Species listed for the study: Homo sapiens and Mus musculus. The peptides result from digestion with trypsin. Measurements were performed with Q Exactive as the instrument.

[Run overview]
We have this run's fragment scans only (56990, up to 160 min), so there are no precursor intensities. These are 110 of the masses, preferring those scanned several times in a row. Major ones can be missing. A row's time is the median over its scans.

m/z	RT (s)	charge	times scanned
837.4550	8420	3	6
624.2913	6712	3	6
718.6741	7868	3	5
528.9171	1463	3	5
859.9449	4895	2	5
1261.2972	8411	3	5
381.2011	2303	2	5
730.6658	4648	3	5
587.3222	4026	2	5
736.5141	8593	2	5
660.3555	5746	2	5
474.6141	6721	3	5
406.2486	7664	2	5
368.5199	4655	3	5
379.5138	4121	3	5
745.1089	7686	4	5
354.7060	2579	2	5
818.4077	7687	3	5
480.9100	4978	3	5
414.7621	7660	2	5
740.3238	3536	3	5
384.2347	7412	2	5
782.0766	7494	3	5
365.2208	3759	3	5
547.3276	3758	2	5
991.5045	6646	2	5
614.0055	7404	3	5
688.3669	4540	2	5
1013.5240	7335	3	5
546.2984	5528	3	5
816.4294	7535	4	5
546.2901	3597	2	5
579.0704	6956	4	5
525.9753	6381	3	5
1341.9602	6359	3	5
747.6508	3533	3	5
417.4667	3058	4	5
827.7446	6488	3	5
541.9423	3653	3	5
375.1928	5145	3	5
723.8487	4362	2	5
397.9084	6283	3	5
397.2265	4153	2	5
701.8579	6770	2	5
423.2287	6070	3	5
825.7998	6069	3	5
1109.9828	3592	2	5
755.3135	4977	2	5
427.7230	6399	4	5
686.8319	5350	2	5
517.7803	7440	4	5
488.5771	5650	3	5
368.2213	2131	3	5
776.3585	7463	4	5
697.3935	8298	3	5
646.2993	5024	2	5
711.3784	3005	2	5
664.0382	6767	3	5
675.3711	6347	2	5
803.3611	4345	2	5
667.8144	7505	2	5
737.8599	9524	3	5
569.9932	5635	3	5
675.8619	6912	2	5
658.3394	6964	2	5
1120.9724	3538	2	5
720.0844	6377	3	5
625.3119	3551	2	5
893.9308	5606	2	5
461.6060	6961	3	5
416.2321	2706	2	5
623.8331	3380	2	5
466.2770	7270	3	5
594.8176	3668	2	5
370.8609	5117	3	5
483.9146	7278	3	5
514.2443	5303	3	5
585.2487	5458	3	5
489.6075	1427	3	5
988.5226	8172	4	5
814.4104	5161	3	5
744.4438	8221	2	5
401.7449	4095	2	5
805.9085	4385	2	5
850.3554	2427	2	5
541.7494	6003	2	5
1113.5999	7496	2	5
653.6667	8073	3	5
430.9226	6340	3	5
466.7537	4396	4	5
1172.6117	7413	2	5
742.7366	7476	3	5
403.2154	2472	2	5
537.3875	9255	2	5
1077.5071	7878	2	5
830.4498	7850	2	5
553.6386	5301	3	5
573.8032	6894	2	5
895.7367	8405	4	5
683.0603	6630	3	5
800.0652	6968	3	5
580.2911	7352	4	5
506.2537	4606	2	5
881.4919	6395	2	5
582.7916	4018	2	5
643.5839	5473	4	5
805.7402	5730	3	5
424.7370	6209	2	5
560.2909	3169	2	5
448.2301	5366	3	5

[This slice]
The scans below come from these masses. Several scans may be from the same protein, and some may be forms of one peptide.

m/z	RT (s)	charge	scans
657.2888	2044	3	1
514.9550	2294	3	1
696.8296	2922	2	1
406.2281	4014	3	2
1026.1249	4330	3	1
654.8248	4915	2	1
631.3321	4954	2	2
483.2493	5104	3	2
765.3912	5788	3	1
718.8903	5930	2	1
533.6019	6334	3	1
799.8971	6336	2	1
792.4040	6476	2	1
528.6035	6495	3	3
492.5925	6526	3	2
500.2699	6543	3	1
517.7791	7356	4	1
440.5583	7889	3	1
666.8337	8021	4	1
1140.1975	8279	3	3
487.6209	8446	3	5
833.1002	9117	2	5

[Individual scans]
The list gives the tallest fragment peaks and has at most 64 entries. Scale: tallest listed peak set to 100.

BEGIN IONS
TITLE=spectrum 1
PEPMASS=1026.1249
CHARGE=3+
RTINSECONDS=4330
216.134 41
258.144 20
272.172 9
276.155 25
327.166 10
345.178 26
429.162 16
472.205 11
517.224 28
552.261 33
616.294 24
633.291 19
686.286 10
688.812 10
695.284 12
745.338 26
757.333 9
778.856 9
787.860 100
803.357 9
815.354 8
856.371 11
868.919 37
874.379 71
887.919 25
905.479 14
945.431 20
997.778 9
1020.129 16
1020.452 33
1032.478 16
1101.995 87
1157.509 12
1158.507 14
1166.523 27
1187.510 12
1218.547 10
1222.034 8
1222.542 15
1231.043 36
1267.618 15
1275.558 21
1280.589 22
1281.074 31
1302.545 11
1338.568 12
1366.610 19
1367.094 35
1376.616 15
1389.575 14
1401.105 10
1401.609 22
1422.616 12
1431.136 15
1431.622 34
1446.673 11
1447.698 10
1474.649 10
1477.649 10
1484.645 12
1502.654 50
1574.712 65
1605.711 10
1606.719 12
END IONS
Putative peptide: SKEGDVEEPTDDSLPTTGDAGGREPMEEK (99%)
From: General transcription factor 3C polypeptide 4 (GTF3C4, Q9UKN8)
Peaks accounted for: 276.155 y2+; 633.291 y5+; 1032.478 y9+; 552.261 y10++; 1218.547 y11+; 1275.558 y12+; 1376.616 y13+; 688.812 y13++; 1477.649 y14+; 1574.712 y15+; 787.860 y15++; 887.919 y17++; 945.431 y18++; 1101.995 y21++; 1166.523 y22++; 1231.043 y23++; 1280.589 y24++; 1366.610 y26++; 1431.136 y27++; 216.134 b2+; 345.178 b3+; 517.224 b5+; 616.294 b6+; 745.338 b7+; 874.379 b8+; 1187.510 b11+; 1302.545 b12+; 1389.575 b13+; 695.284 b13++; 1502.654 b14+; 1222.542 b24++; 1401.105 b27++; 258.144 y2-H2O+; 778.856 y15-H2O++; 1157.509 y22-H2O++; 1222.034 y23-H2O++; 1422.616 y27-NH3++; 327.166 b3-H2O+; 856.371 b8-H2O+; 686.286 b13-H2O++; 1484.645 b14-H2O+; 1474.649 a14+; 1020.129 precursor-H2O+++; 1020.452 precursor-NH3+++; 429.162 int(PTDD); 472.205 int(PTTGD); 1401.609 b27++ iso1

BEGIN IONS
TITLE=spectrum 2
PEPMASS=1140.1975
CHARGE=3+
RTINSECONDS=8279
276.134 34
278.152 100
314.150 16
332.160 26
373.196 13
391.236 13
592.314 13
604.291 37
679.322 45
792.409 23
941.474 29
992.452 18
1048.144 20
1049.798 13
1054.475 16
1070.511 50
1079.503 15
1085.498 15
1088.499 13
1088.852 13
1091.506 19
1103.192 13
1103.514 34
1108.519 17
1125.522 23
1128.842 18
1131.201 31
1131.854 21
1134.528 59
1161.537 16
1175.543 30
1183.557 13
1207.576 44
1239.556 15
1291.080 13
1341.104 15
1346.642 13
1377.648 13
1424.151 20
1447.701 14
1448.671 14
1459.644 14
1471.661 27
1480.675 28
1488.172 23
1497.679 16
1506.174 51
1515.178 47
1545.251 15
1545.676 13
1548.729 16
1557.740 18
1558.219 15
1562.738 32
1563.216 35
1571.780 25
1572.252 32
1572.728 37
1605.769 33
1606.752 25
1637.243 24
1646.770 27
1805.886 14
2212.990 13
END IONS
Putative peptide: unidentified

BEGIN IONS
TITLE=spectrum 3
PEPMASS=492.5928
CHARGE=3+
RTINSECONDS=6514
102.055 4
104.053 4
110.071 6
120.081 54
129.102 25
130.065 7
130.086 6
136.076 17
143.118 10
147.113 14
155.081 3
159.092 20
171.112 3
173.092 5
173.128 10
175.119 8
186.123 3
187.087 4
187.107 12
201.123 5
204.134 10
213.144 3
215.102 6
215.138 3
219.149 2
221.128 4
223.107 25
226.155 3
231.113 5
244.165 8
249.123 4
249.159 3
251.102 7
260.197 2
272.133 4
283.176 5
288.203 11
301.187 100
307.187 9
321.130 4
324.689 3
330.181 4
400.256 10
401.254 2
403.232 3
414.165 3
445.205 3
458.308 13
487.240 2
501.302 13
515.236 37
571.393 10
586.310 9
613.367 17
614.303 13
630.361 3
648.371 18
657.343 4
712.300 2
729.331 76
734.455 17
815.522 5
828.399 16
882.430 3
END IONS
Putative peptide: RDWGVDVFTVPGK (99%)
From: Bifunctional ligase/repressor BirA (birA, P06709, Escherichia coli), a common contaminant
Peaks accounted for: 147.113 y1+; 204.134 y2+; 301.187 y3+; 400.256 y4+; 501.302 y5+; 648.371 y6+; 324.689 y6++; 272.133 b2+; 515.236 b4+; 614.303 b5+; 729.331 b6+; 828.399 b7+; 129.102 y1-H2O+; 130.086 y1-NH3+; 186.123 y2-H2O+; 187.107 y2-NH3+; 283.176 y3-H2O+; 630.361 y6-H2O+; 712.300 b6-NH3+; 487.240 a4+; 586.310 a5+; 155.081 int(PG); 173.128 int(TV-CO); 201.123 int(TV); 215.102 int(VD); 221.128 int(FT-CO); 231.113 int(FT-H2O); 249.123 int(FT); 120.081 immonium F; 159.092 immonium W

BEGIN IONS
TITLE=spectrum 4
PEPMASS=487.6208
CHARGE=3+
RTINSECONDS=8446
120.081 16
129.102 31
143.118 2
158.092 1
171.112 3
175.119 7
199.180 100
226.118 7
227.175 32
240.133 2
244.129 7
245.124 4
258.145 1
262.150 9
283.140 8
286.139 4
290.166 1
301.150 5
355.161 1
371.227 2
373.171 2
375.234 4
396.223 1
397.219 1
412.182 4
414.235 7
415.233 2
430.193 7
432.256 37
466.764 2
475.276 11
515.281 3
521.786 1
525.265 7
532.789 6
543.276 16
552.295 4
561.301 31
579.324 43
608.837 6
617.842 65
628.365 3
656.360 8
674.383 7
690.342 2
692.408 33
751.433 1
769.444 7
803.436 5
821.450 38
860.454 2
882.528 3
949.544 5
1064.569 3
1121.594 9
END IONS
Putative peptide: LIIGDKEIFGISR (99%)
From: Bifunctional ligase/repressor BirA (birA, P06709, Escherichia coli), a common contaminant
Peaks accounted for: 175.119 y1+; 262.150 y2+; 375.234 y3+; 432.256 y4+; 579.324 y5+; 290.166 y5++; 692.408 y6+; 821.450 y7+; 949.544 y8+; 475.276 y8++; 1064.569 y9+; 532.789 y9++; 1121.594 y10+; 561.301 y10++; 617.842 y11++; 674.383 y12++; 227.175 b2+; 769.444 b7+; 882.528 b8+; 158.092 y1-NH3+; 245.124 y2-NH3+; 415.233 y4-NH3+; 803.436 y7-H2O+; 466.764 y8-NH3++; 552.295 y10-H2O++; 608.837 y11-H2O++; 751.433 b7-H2O+; 199.180 a2+; 143.118 int(IG-CO); 171.112 int(IG); 240.133 int(KE-H2O); 244.129 int(DK); 258.145 int(KE); 286.139 int(IGD); 301.150 int(GDK); 355.161 int(DKE-H2O); 371.227 int(KEI); 373.171 int(DKE); 414.235 int(IGDK); 430.193 int(GDKE); 120.081 immonium F

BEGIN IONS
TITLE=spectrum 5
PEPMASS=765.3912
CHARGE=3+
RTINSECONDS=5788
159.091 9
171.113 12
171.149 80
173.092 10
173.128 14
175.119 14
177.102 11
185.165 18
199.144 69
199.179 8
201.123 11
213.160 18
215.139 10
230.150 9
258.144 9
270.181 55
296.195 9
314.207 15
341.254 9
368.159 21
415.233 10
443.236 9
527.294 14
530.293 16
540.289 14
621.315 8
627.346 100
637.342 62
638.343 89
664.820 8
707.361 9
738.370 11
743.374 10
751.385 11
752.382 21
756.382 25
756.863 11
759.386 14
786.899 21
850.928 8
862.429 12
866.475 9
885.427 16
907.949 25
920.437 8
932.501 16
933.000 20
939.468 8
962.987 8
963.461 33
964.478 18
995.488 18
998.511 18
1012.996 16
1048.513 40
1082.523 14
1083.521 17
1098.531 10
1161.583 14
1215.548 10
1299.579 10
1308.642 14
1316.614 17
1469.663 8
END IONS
Putative peptide: VVAVSDGETKFYLEEPPGTQK (50%); or VVAVSDGETKFYIEEPPGTQK (50%)
I/L variants: identical fragment masses.
From: 5'-3' exoribonuclease 1 (XRN1, Q8IZH2)
Peaks accounted for (first sequence): 530.293 y5+; 627.346 y6+; 756.382 y7+; 885.427 y8+; 998.511 y9+; 1161.583 y10+; 1308.642 y11+; 862.429 y15++; 963.461 y17++; 1012.996 y18++; 1048.513 y19++; 199.144 b2+; 270.181 b3+; 258.144 y2-NH3+; 415.233 y4-H2O+; 738.370 y7-H2O+; 171.149 a2+; 759.386 precursor-H2O+++; 171.113 int(VA); 230.150 int(TK)

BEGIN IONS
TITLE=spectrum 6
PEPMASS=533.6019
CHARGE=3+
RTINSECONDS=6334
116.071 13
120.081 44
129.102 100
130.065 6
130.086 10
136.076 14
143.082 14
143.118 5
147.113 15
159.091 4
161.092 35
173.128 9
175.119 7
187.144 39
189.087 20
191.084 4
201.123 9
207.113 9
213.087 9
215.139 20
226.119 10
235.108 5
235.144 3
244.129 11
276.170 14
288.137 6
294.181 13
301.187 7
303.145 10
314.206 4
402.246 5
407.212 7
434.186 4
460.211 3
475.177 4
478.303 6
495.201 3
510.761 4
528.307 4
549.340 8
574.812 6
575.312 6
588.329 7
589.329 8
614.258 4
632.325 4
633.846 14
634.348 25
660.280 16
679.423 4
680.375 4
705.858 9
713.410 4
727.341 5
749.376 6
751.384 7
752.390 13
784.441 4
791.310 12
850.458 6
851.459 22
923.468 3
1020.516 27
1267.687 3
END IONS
Putative peptide: TSFDKPDQMAALFK (99%)
From: Nck-associated protein 1 (NCKAP1, Q9Y2A7)
Peaks accounted for: 147.113 y1+; 294.181 y2+; 478.303 y4+; 549.340 y5+; 680.375 y6+; 923.468 y8+; 1020.516 y9+; 510.761 y9++; 574.812 y10++; 632.325 y11++; 705.858 y12++; 749.376 y13++; 189.087 b2+; 460.211 b8++; 129.102 y1-H2O+; 130.086 y1-NH3+; 276.170 y2-H2O+; 161.092 a2+; 614.258 int(PDQMAA); 120.081 immonium F; 575.312 y10++ iso1

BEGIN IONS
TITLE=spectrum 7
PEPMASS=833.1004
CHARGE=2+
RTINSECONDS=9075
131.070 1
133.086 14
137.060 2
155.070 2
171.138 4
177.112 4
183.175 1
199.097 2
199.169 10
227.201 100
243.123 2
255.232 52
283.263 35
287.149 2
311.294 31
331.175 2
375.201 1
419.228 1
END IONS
Putative peptide: none found

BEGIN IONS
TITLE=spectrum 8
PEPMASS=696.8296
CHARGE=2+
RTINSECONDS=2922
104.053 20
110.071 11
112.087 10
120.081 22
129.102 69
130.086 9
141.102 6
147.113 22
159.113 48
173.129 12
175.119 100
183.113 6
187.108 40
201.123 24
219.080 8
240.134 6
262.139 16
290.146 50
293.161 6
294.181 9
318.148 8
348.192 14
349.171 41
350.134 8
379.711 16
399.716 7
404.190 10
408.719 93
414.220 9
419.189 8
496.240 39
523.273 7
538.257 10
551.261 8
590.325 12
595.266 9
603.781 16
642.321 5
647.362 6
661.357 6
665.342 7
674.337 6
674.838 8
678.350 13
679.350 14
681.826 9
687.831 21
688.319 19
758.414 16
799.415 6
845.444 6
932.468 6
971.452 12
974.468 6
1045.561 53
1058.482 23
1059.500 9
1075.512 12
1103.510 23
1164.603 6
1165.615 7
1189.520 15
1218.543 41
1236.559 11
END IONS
Putative peptide: SVMSGDQLREDR (99%)
From: GTPase-activating protein and VPS9 domain-containing protein 1 (GAPVD1, Q14C86)
Peaks accounted for: 175.119 y1+; 290.146 y2+; 419.189 y3+; 408.719 y6++; 1075.512 y9+; 538.257 y9++; 603.781 y10++; 187.108 b2+; 318.148 b3+; 974.468 b9+; 1103.510 b10+; 1218.543 b11+; 399.716 y6-H2O++; 971.452 y8-NH3+; 1058.482 y9-NH3+; 1189.520 y10-NH3+; 595.266 y10-NH3++; 159.113 a2+; 687.831 precursor-H2O++; 688.319 precursor-NH3++; 219.080 int(MS); 104.053 immonium M; 112.087 immonium R-NH3

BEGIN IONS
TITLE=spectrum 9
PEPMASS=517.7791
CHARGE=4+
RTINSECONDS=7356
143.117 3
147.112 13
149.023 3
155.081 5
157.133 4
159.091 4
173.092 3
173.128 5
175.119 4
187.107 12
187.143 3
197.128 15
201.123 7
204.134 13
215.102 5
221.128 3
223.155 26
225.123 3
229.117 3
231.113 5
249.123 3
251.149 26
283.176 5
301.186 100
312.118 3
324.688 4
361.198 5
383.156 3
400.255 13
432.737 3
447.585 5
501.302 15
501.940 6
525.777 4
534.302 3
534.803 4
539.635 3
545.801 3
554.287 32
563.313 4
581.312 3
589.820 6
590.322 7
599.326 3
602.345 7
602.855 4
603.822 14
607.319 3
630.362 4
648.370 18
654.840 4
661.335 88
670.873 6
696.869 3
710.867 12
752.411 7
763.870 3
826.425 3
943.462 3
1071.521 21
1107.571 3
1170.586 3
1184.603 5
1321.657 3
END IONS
Compared with scan 3, the neutral mass is about 592.33 Da heavier. Recurring here: scan 3's y1+, y2+, y3+, y4+, y5+, y6+ and y6++. Shifted by that mass: that scan's b4+ to 1107.571 (b9+ here), b6+ to 1321.657 (b11+ here).
Putative peptide: HIQTLRDWGVDVFTVPGK (99%)
From: Bifunctional ligase/repressor BirA (birA, P06709, Escherichia coli), a common contaminant
Peaks accounted for: 147.112 y1+; 204.134 y2+; 301.186 y3+; 400.255 y4+; 501.302 y5+; 648.370 y6+; 324.688 y6++; 251.149 b2+; 432.737 b7++; 525.777 b8++; 1107.571 b9+; 554.287 b9++; 603.822 b10++; 1321.657 b11+; 661.335 b11++; 710.867 b12++; 187.107 y2-NH3+; 283.176 y3-H2O+; 630.362 y6-H2O+; 361.198 b3-H2O+; 223.155 a2+; 155.081 int(PG); 173.128 int(TV-CO); 197.128 int(VP); 201.123 int(TV); 215.102 int(VD); 221.128 int(FT-CO); 231.113 int(FT-H2O); 249.123 int(FT); 159.091 immonium W

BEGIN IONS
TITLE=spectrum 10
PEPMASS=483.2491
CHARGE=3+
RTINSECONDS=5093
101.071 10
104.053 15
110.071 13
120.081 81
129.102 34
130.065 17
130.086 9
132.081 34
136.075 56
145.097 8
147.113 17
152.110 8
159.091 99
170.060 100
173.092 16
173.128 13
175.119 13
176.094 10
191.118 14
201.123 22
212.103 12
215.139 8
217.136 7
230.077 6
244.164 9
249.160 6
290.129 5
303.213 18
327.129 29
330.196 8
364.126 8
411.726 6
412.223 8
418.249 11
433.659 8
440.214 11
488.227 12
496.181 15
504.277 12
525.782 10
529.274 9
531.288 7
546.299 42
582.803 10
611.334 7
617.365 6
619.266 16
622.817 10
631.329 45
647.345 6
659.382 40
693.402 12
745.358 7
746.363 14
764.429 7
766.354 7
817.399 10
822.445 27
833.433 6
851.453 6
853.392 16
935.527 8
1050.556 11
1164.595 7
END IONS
Putative peptide: WPNDLYLQDRK (99%)
From: Bifunctional ligase/repressor BirA (birA, P06709, Escherichia coli), a common contaminant
Peaks accounted for: 147.113 y1+; 303.213 y2+; 152.110 y2++; 546.299 y4+; 659.382 y5+; 330.196 y5++; 822.445 y6+; 411.726 y6++; 935.527 y7+; 1050.556 y8+; 525.782 y8++; 1164.595 y9+; 582.803 y9++; 631.329 y10++; 129.102 y1-H2O+; 130.086 y1-NH3+; 529.274 y4-NH3+; 622.817 y10-NH3++; 496.181 b4-NH3+; 212.103 int(PN); 230.077 int(ND); 327.129 int(PND); 440.214 int(PNDL); 101.071 immonium Q; 136.075 immonium Y; 159.091 immonium W

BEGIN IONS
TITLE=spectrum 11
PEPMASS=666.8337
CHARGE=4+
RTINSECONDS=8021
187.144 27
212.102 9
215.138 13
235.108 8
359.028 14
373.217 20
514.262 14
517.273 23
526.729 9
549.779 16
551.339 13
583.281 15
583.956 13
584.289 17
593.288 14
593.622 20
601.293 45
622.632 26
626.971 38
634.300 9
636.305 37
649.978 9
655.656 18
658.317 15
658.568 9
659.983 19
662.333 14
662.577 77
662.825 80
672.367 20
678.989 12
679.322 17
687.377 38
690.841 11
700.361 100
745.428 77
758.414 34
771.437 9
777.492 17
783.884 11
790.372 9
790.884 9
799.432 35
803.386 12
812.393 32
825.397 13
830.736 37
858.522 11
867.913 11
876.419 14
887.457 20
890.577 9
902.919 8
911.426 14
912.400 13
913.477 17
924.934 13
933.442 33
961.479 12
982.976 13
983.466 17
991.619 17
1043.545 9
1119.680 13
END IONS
Putative peptide: none found

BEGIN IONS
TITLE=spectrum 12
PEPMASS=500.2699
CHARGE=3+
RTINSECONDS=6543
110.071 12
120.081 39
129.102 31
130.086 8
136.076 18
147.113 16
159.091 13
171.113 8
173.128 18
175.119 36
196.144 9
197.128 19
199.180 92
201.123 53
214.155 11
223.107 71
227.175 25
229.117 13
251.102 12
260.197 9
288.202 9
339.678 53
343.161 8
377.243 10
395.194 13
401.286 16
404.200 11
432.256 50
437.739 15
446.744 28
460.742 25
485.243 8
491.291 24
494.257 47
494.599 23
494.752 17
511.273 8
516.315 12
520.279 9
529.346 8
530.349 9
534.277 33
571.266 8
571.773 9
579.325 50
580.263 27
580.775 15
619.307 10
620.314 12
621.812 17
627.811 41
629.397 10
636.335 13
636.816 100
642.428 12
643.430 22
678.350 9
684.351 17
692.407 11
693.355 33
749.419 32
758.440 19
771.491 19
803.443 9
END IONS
Compared with scan 4, the neutral mass is about 37.95 Da heavier. The peaks in common include that scan's b2+, y1+, y4+, y5+ and y6+. Moved by the same mass, divided by the ion's charge: that scan's y11++ to 636.816, y12++ to 693.355.
Putative peptide: LIIGDKEIFGISR with a calcium ion in place of two protons (+37.947 Da); the site is not settled (90%)
From: Bifunctional ligase/repressor BirA (birA, P06709, Escherichia coli), a common contaminant
Peaks accounted for: 175.119 y1+; 432.256 y4+; 579.325 y5+; 692.407 y6+; 636.816 y11++; 693.355 y12++; 227.175 b2+; 678.350 b6+; 339.678 b6++; 404.200 b7++; 460.742 b8++; 534.277 b9++; 803.443 y7-H2O+; 571.266 y10-H2O++; 627.811 y11-H2O++; 684.351 y12-H2O++; 395.194 b7-H2O++; 199.180 a2+; 171.113 int(IG); 173.128 int(IS-CO); 201.123 int(IS); 120.081 immonium F; 571.773 y10-H2O++ iso1

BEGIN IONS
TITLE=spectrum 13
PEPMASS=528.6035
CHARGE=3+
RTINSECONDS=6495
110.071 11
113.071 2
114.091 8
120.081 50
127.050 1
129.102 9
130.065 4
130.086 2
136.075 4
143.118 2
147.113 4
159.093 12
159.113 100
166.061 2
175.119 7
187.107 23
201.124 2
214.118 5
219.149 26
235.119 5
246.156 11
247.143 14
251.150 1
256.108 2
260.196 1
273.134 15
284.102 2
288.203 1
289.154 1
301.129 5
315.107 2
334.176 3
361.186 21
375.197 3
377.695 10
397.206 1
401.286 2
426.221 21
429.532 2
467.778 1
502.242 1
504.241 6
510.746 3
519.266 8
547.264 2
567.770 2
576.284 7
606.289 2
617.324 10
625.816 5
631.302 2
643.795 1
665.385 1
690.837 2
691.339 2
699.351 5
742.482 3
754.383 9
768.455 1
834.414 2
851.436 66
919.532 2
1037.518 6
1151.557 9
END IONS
Putative peptide: SVFVNWPHLEEAR (99%)
From: 5'-3' exoribonuclease 1 (XRN1, Q8IZH2)
Peaks accounted for: 175.119 y1+; 246.156 y2+; 375.197 y3+; 504.241 y4+; 617.324 y5+; 754.383 y6+; 377.695 y6++; 851.436 y7+; 426.221 y7++; 1037.518 y8+; 519.266 y8++; 1151.557 y9+; 576.284 y9++; 625.816 y10++; 699.351 y11++; 187.107 b2+; 334.176 b3+; 834.414 y7-NH3+; 510.746 y8-NH3++; 567.770 y9-NH3++; 690.837 y11-NH3++; 159.113 a2+; 214.118 int(VN); 219.149 int(VF-CO); 235.119 int(PH); 247.143 int(VF); 251.150 int(HL); 273.134 int(NW-CO); 301.129 int(NW); 361.186 int(FVN); 547.264 int(FVNW); 606.289 int(PHLEE); 110.071 immonium H; 120.081 immonium F; 159.093 immonium W; 691.339 y11-NH3++ iso1

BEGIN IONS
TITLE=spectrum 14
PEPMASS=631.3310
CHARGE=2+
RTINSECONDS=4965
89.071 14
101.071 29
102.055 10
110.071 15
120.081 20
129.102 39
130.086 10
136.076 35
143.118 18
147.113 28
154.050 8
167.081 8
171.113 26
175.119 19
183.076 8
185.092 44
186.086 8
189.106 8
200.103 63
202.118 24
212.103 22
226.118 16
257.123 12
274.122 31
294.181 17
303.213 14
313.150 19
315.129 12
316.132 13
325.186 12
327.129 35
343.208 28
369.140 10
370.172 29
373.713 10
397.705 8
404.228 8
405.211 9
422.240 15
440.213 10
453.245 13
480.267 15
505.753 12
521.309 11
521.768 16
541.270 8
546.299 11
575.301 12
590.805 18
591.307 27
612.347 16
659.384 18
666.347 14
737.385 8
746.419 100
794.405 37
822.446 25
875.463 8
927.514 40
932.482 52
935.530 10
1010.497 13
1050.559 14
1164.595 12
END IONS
Compared with scan 10, this peptide measures about 186.08 Da lighter. Shared peaks include scan 10's y1+, y2+, y4+, y5+, y6+, y7+, y8+ and y9+.
Putative peptide: PNDLYLQDRK (99%)
From: Bifunctional ligase/repressor BirA (birA, P06709, Escherichia coli), a common contaminant
Peaks accounted for: 147.113 y1+; 303.213 y2+; 546.299 y4+; 659.384 y5+; 822.446 y6+; 935.530 y7+; 1050.559 y8+; 1164.595 y9+; 212.103 b2+; 327.129 b3+; 440.213 b4+; 129.102 y1-H2O+; 130.086 y1-NH3+; 101.071 immonium Q; 136.076 immonium Y

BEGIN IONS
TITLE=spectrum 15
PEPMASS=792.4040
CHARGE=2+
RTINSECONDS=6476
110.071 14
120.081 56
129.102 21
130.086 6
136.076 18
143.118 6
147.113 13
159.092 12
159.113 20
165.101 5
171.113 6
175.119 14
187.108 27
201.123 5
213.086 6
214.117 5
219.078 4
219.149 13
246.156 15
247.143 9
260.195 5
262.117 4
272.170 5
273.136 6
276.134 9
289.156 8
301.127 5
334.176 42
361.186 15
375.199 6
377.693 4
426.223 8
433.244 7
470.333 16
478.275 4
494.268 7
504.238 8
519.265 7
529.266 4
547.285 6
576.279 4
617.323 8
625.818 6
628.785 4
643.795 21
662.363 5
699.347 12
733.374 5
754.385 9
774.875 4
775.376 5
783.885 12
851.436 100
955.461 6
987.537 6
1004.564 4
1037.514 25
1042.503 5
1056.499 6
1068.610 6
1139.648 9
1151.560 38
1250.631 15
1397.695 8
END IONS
Same neutral mass as scan 13, in a different charge state and at about the same time. Shared peaks include that scan's y7+, y7++, y8+, y8++, y9+, y9++, y10++ and y11++.
Putative peptide: SVFVNWPHLEEAR (99%)
From: 5'-3' exoribonuclease 1 (XRN1, Q8IZH2)
Peaks accounted for: 175.119 y1+; 246.156 y2+; 375.199 y3+; 504.238 y4+; 617.323 y5+; 754.385 y6+; 377.693 y6++; 851.436 y7+; 426.223 y7++; 1037.514 y8+; 519.265 y8++; 1151.560 y9+; 576.279 y9++; 1250.631 y10+; 625.818 y10++; 1397.695 y11+; 699.347 y11++; 187.108 b2+; 334.176 b3+; 433.244 b4+; 547.285 b5+; 733.374 b6+; 159.113 a2+; 783.885 precursor-NH3++; 214.117 int(VN); 219.149 int(VF-CO); 247.143 int(VF); 273.136 int(NW-CO); 301.127 int(NW); 361.186 int(FVN); 110.071 immonium H; 120.081 immonium F; 159.092 immonium W

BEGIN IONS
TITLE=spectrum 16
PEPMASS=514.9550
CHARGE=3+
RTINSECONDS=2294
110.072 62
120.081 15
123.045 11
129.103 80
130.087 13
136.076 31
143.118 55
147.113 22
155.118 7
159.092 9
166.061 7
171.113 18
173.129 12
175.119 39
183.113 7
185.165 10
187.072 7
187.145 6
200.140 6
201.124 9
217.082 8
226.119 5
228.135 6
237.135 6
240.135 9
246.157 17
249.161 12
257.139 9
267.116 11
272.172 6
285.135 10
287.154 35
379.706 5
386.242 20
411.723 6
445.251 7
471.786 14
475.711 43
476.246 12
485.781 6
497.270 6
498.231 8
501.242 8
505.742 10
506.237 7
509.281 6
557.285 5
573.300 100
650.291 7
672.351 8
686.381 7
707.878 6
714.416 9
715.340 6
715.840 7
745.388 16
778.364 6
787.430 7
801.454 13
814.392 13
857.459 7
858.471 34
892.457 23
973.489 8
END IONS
Putative peptide: KAIEKGETLPTEAR (99%)
From: 5'-3' exoribonuclease 1 (XRN1, Q8IZH2)
Peaks accounted for: 175.119 y1+; 246.157 y2+; 476.246 y4+; 573.300 y5+; 287.154 y5++; 686.381 y6+; 787.430 y7+; 973.489 y9+; 672.351 y12++; 707.878 y13++; 200.140 b2+; 857.459 b8+; 485.781 b9++; 183.113 b2-NH3+; 509.281 precursor-NH3+++

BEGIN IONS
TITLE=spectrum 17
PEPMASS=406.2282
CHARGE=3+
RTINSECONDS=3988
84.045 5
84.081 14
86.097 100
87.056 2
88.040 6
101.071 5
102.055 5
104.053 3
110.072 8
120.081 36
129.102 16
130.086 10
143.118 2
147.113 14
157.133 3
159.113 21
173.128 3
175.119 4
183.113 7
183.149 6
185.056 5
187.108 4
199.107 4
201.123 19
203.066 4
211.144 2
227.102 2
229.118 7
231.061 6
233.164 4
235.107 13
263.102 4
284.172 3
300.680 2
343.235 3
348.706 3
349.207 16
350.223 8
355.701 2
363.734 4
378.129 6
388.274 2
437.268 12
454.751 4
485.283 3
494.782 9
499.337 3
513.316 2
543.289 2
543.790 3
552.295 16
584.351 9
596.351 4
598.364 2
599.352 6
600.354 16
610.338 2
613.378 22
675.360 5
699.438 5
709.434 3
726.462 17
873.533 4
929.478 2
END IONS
Putative peptide: LDN[+0.9840]FINRPVK (99%)
From: Bifunctional ligase/repressor BirA (birA, P06709, Escherichia coli), a common contaminant
Peaks accounted for: 147.113 y1+; 343.235 y3+; 499.337 y4+; 613.378 y5+; 726.462 y6+; 363.734 y6++; 873.533 y7+; 437.268 y7++; 494.782 y8++; 552.295 y9++; 229.118 b2+; 129.102 y1-H2O+; 130.086 y1-NH3+; 596.351 y5-NH3+; 709.434 y6-NH3+; 543.289 y9-H2O++; 201.123 a2+; 203.066 int(DN[+0.9840]-CO); 231.061 int(DN[+0.9840]); 235.107 int(N[+0.9840]F-CO); 263.102 int(N[+0.9840]F); 378.129 int(DN[+0.9840]F); 84.081 immonium K-NH3; 86.097 immonium L/I; 87.056 immonium N; 88.040 immonium D; 120.081 immonium F; 543.790 y9-H2O++ iso1

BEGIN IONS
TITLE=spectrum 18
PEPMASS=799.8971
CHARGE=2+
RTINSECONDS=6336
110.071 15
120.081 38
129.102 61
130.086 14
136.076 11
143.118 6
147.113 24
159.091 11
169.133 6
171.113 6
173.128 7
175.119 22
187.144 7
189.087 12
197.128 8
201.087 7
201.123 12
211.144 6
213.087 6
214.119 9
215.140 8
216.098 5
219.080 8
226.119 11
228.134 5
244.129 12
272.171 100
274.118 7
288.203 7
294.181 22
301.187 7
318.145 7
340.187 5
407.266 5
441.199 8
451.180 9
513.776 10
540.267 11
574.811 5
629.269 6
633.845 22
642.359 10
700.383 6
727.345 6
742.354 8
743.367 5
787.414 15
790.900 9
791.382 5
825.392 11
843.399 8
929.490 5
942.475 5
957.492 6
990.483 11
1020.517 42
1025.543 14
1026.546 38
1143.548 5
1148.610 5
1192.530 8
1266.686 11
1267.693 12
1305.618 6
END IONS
Same neutral mass as scan 6, in a different charge state and at about the same time. Recurring here: that scan's b2+, y1+, y2+, y9+ and y10++.
Putative peptide: TSFDKPDQMAALFK (90%)
From: Nck-associated protein 1 (NCKAP1, Q9Y2A7)
Peaks accounted for: 147.113 y1+; 294.181 y2+; 407.266 y3+; 1020.517 y9+; 1148.610 y10+; 574.811 y10++; 189.087 b2+; 451.180 b4+; 1192.530 b11+; 1305.618 b12+; 129.102 y1-H2O+; 130.086 y1-NH3+; 318.145 b3-H2O+; 790.900 precursor-H2O++; 791.382 precursor-NH3++; 120.081 immonium F

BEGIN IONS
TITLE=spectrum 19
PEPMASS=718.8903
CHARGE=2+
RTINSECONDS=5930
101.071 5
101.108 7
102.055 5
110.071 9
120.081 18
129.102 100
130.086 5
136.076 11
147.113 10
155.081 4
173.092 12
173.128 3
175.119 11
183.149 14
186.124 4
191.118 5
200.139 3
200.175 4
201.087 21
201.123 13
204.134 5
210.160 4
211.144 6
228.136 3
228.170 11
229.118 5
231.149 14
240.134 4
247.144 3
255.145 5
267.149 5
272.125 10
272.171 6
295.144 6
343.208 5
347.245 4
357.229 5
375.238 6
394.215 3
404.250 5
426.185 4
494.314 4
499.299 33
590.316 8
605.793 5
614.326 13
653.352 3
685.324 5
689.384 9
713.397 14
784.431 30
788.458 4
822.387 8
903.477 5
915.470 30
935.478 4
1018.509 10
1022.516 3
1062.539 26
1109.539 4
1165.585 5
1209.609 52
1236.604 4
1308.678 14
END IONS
Putative peptide: KVFFMAVDGVAPR (99%)
From: 5'-3' exoribonuclease 1 (XRN1, Q8IZH2)
Peaks accounted for: 175.119 y1+; 272.171 y2+; 343.208 y3+; 499.299 y5+; 614.326 y6+; 713.397 y7+; 784.431 y8+; 915.470 y9+; 1062.539 y10+; 1209.609 y11+; 1308.678 y12+; 228.170 b2+; 375.238 b3+; 653.352 b5+; 255.145 y2-NH3+; 210.160 b2-H2O+; 211.144 b2-NH3+; 357.229 b3-H2O+; 101.108 a1+; 200.175 a2+; 347.245 a3+; 228.136 int(GVA); 247.144 int(VF); 267.149 int(FF-CO); 272.125 int(VDG); 295.144 int(FF); 394.215 int(VFF); 426.185 int(FFM); 120.081 immonium F

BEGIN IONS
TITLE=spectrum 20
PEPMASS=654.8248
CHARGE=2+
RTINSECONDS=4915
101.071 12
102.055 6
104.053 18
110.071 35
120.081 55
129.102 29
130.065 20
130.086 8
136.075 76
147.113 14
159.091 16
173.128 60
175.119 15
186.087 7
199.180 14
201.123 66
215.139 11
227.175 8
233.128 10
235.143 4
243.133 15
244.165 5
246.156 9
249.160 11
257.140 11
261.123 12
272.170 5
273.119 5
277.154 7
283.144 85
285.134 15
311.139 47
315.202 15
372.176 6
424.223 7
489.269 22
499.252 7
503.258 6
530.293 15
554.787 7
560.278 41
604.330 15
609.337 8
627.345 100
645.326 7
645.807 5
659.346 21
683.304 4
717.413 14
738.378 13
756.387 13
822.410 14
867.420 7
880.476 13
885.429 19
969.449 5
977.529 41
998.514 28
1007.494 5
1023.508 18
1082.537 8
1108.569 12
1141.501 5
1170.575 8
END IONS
Putative peptide: FYLEEPPGTQK (50%); or FYIEEPPGTQK (50%)
I/L variants: identical fragment masses.
From: 5'-3' exoribonuclease 1 (XRN1, Q8IZH2)
Peaks accounted for (first sequence): 147.113 y1+; 530.293 y5+; 627.345 y6+; 756.387 y7+; 885.429 y8+; 998.514 y9+; 311.139 b2+; 424.223 b3+; 129.102 y1-H2O+; 130.086 y1-NH3+; 257.140 y5-NH3++; 609.337 y6-H2O+; 738.378 y7-H2O+; 867.420 y8-H2O+; 283.144 a2+; 215.139 int(LE-CO); 243.133 int(LE); 249.160 int(YL-CO); 277.154 int(YL); 372.176 int(LEE); 101.071 immonium Q; 102.055 immonium E; 120.081 immonium F; 136.075 immonium Y
Another precursor seems to contribute: NAHSATTWSGQYVGGAEAR, charge 3, m/z 654.97; its peaks: 175.119 y1+; 186.087 b2+; 246.156 y2+; 503.258 y5+; 560.278 y6+; 659.346 y7+; 822.410 y8+; 1007.494 y10+; 1141.501 b11+

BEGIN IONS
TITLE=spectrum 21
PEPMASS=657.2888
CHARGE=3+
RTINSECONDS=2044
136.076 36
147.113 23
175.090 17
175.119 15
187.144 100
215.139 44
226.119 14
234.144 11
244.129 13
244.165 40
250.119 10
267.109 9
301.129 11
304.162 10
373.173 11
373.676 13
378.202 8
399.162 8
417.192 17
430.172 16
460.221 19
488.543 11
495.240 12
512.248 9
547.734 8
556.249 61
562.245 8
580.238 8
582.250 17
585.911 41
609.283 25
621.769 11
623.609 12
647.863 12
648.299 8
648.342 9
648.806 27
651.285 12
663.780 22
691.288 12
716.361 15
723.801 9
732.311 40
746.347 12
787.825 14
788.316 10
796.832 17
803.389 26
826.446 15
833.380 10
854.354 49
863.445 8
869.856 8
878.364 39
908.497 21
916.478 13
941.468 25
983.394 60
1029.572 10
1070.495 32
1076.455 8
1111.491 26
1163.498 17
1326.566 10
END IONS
Putative peptide: TLYEHYSGGESHNSSSSK (99%)
From: Dual specificity protein kinase TTK (TTK, P33981)
Peaks accounted for: 147.113 y1+; 234.144 y2+; 495.240 y5+; 609.283 y6+; 746.347 y7+; 373.676 y7++; 833.380 y8+; 417.192 y8++; 1076.455 y11+; 1163.498 y12+; 582.250 y12++; 1326.566 y13+; 663.780 y13++; 732.311 y14++; 796.832 y15++; 878.364 y16++; 585.911 y16+++; 623.609 y17+++; 215.139 b2+; 378.202 b3+; 723.801 y14-NH3++; 787.825 y15-H2O++; 788.316 y15-NH3++; 869.856 y16-NH3++; 187.144 a2+; 651.285 precursor-H2O+++; 267.109 int(EH); 301.129 int(HY); 430.172 int(YEH); 136.076 immonium Y
Another precursor seems to contribute: AMKEYEEEER, charge 2, m/z 657.29; its peaks: 175.119 y1+; 304.162 y2+; 460.221 b4+; 562.245 y4+; 691.288 y5+; 854.354 y6+; 983.394 y7+; 1111.491 y8+

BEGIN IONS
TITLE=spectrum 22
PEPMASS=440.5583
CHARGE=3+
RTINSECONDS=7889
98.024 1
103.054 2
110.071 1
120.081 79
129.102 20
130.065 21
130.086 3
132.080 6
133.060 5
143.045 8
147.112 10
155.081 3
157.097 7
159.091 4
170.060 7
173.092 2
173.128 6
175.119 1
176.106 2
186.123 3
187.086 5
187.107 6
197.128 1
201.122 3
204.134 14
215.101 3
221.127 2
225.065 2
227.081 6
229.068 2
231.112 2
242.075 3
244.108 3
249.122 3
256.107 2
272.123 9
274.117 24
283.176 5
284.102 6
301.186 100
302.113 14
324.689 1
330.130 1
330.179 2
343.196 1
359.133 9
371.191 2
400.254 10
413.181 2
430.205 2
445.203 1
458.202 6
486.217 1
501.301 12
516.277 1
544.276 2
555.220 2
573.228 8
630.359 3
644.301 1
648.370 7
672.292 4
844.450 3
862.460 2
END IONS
Compared with scan 3, the neutral mass is about 156.10 Da lighter. Recurring here: scan 3's y1+, y2+, y3+, y4+, y5+, y6+ and y6++. Moved by the same mass: scan 3's b4+ to 359.133 (b3+ here), b5+ to 458.202 (b4+ here), b6+ to 573.228 (b5+ here), b7+ to 672.292 (b6+ here).
Putative peptide: DWGVDVFTVPGK (99%)
From: Bifunctional ligase/repressor BirA (birA, P06709, Escherichia coli), a common contaminant
Peaks accounted for: 147.112 y1+; 204.134 y2+; 301.186 y3+; 400.254 y4+; 501.301 y5+; 648.370 y6+; 324.689 y6++; 862.460 y8+; 302.113 b2+; 359.133 b3+; 458.202 b4+; 573.228 b5+; 672.292 b6+; 129.102 y1-H2O+; 130.086 y1-NH3+; 186.123 y2-H2O+; 187.107 y2-NH3+; 283.176 y3-H2O+; 630.359 y6-H2O+; 844.450 y8-H2O+; 284.102 b2-H2O+; 555.220 b5-H2O+; 274.117 a2+; 430.205 a4+; 644.301 a6+; 155.081 int(PG); 157.097 int(GV); 173.128 int(TV-CO); 197.128 int(VP); 201.122 int(TV); 215.101 int(VD); 221.127 int(FT-CO); 231.112 int(FT-H2O); 244.108 int(WG); 249.122 int(FT); 272.123 int(GVD); 371.191 int(GVDV); 120.081 immonium F; 159.091 immonium W

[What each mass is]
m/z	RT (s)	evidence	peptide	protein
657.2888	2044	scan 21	TLYEHYSGGESHNSSSSK	TTK
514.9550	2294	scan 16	KAIEKGETLPTEAR	XRN1
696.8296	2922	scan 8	SVMSGDQLREDR	GAPVD1
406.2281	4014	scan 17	LDN[+0.9840]FINRPVK	birA of Escherichia coli, a contaminant
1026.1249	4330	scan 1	SKEGDVEEPTDDSLPTTGDAGGREPMEEK	GTF3C4
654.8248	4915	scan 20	FYLEEPPGTQK (I or L uncertain)	XRN1
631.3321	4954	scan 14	PNDLYLQDRK	birA of Escherichia coli, a contaminant
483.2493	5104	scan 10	WPNDLYLQDRK	birA of Escherichia coli, a contaminant
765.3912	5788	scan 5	VVAVSDGETKFYLEEPPGTQK (I or L uncertain)	XRN1
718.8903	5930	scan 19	KVFFMAVDGVAPR	XRN1
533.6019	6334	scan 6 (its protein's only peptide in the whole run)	TSFDKPDQMAALFK	NCKAP1 (rests on one peptide)
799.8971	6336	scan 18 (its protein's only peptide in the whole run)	TSFDKPDQMAALFK	NCKAP1 (rests on one peptide)
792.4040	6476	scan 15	SVFVNWPHLEEAR	XRN1
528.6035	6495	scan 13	SVFVNWPHLEEAR	XRN1
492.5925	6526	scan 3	RDWGVDVFTVPGK	birA of Escherichia coli, a contaminant
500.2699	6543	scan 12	LIIGDKEIFGISR plus a calcium ion in place of two protons (+37.947 Da), site not determined	birA of Escherichia coli, a contaminant
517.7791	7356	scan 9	HIQTLRDWGVDVFTVPGK	birA of Escherichia coli, a contaminant
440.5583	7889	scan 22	DWGVDVFTVPGK	birA of Escherichia coli, a contaminant
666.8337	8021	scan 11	not assigned	-
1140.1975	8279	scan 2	not assigned	-
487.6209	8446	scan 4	LIIGDKEIFGISR	birA of Escherichia coli, a contaminant
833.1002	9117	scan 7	not assigned	-

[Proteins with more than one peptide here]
- Scans 3, 4, 9, 10, 12, 14, 17 and 22: 7 peptides of Bifunctional ligase/repressor BirA (birA, P06709, Escherichia coli), a common contaminant. These scans cover residues 39-56, 173-183 and 268-290 of its 321 residues.
- Scans 5, 13, 15, 16, 19 and 20: 5 peptides of 5'-3' exoribonuclease 1 (XRN1, Q8IZH2). These scans cover residues 79-91, 114-127 and 714-747 of its 1706 residues.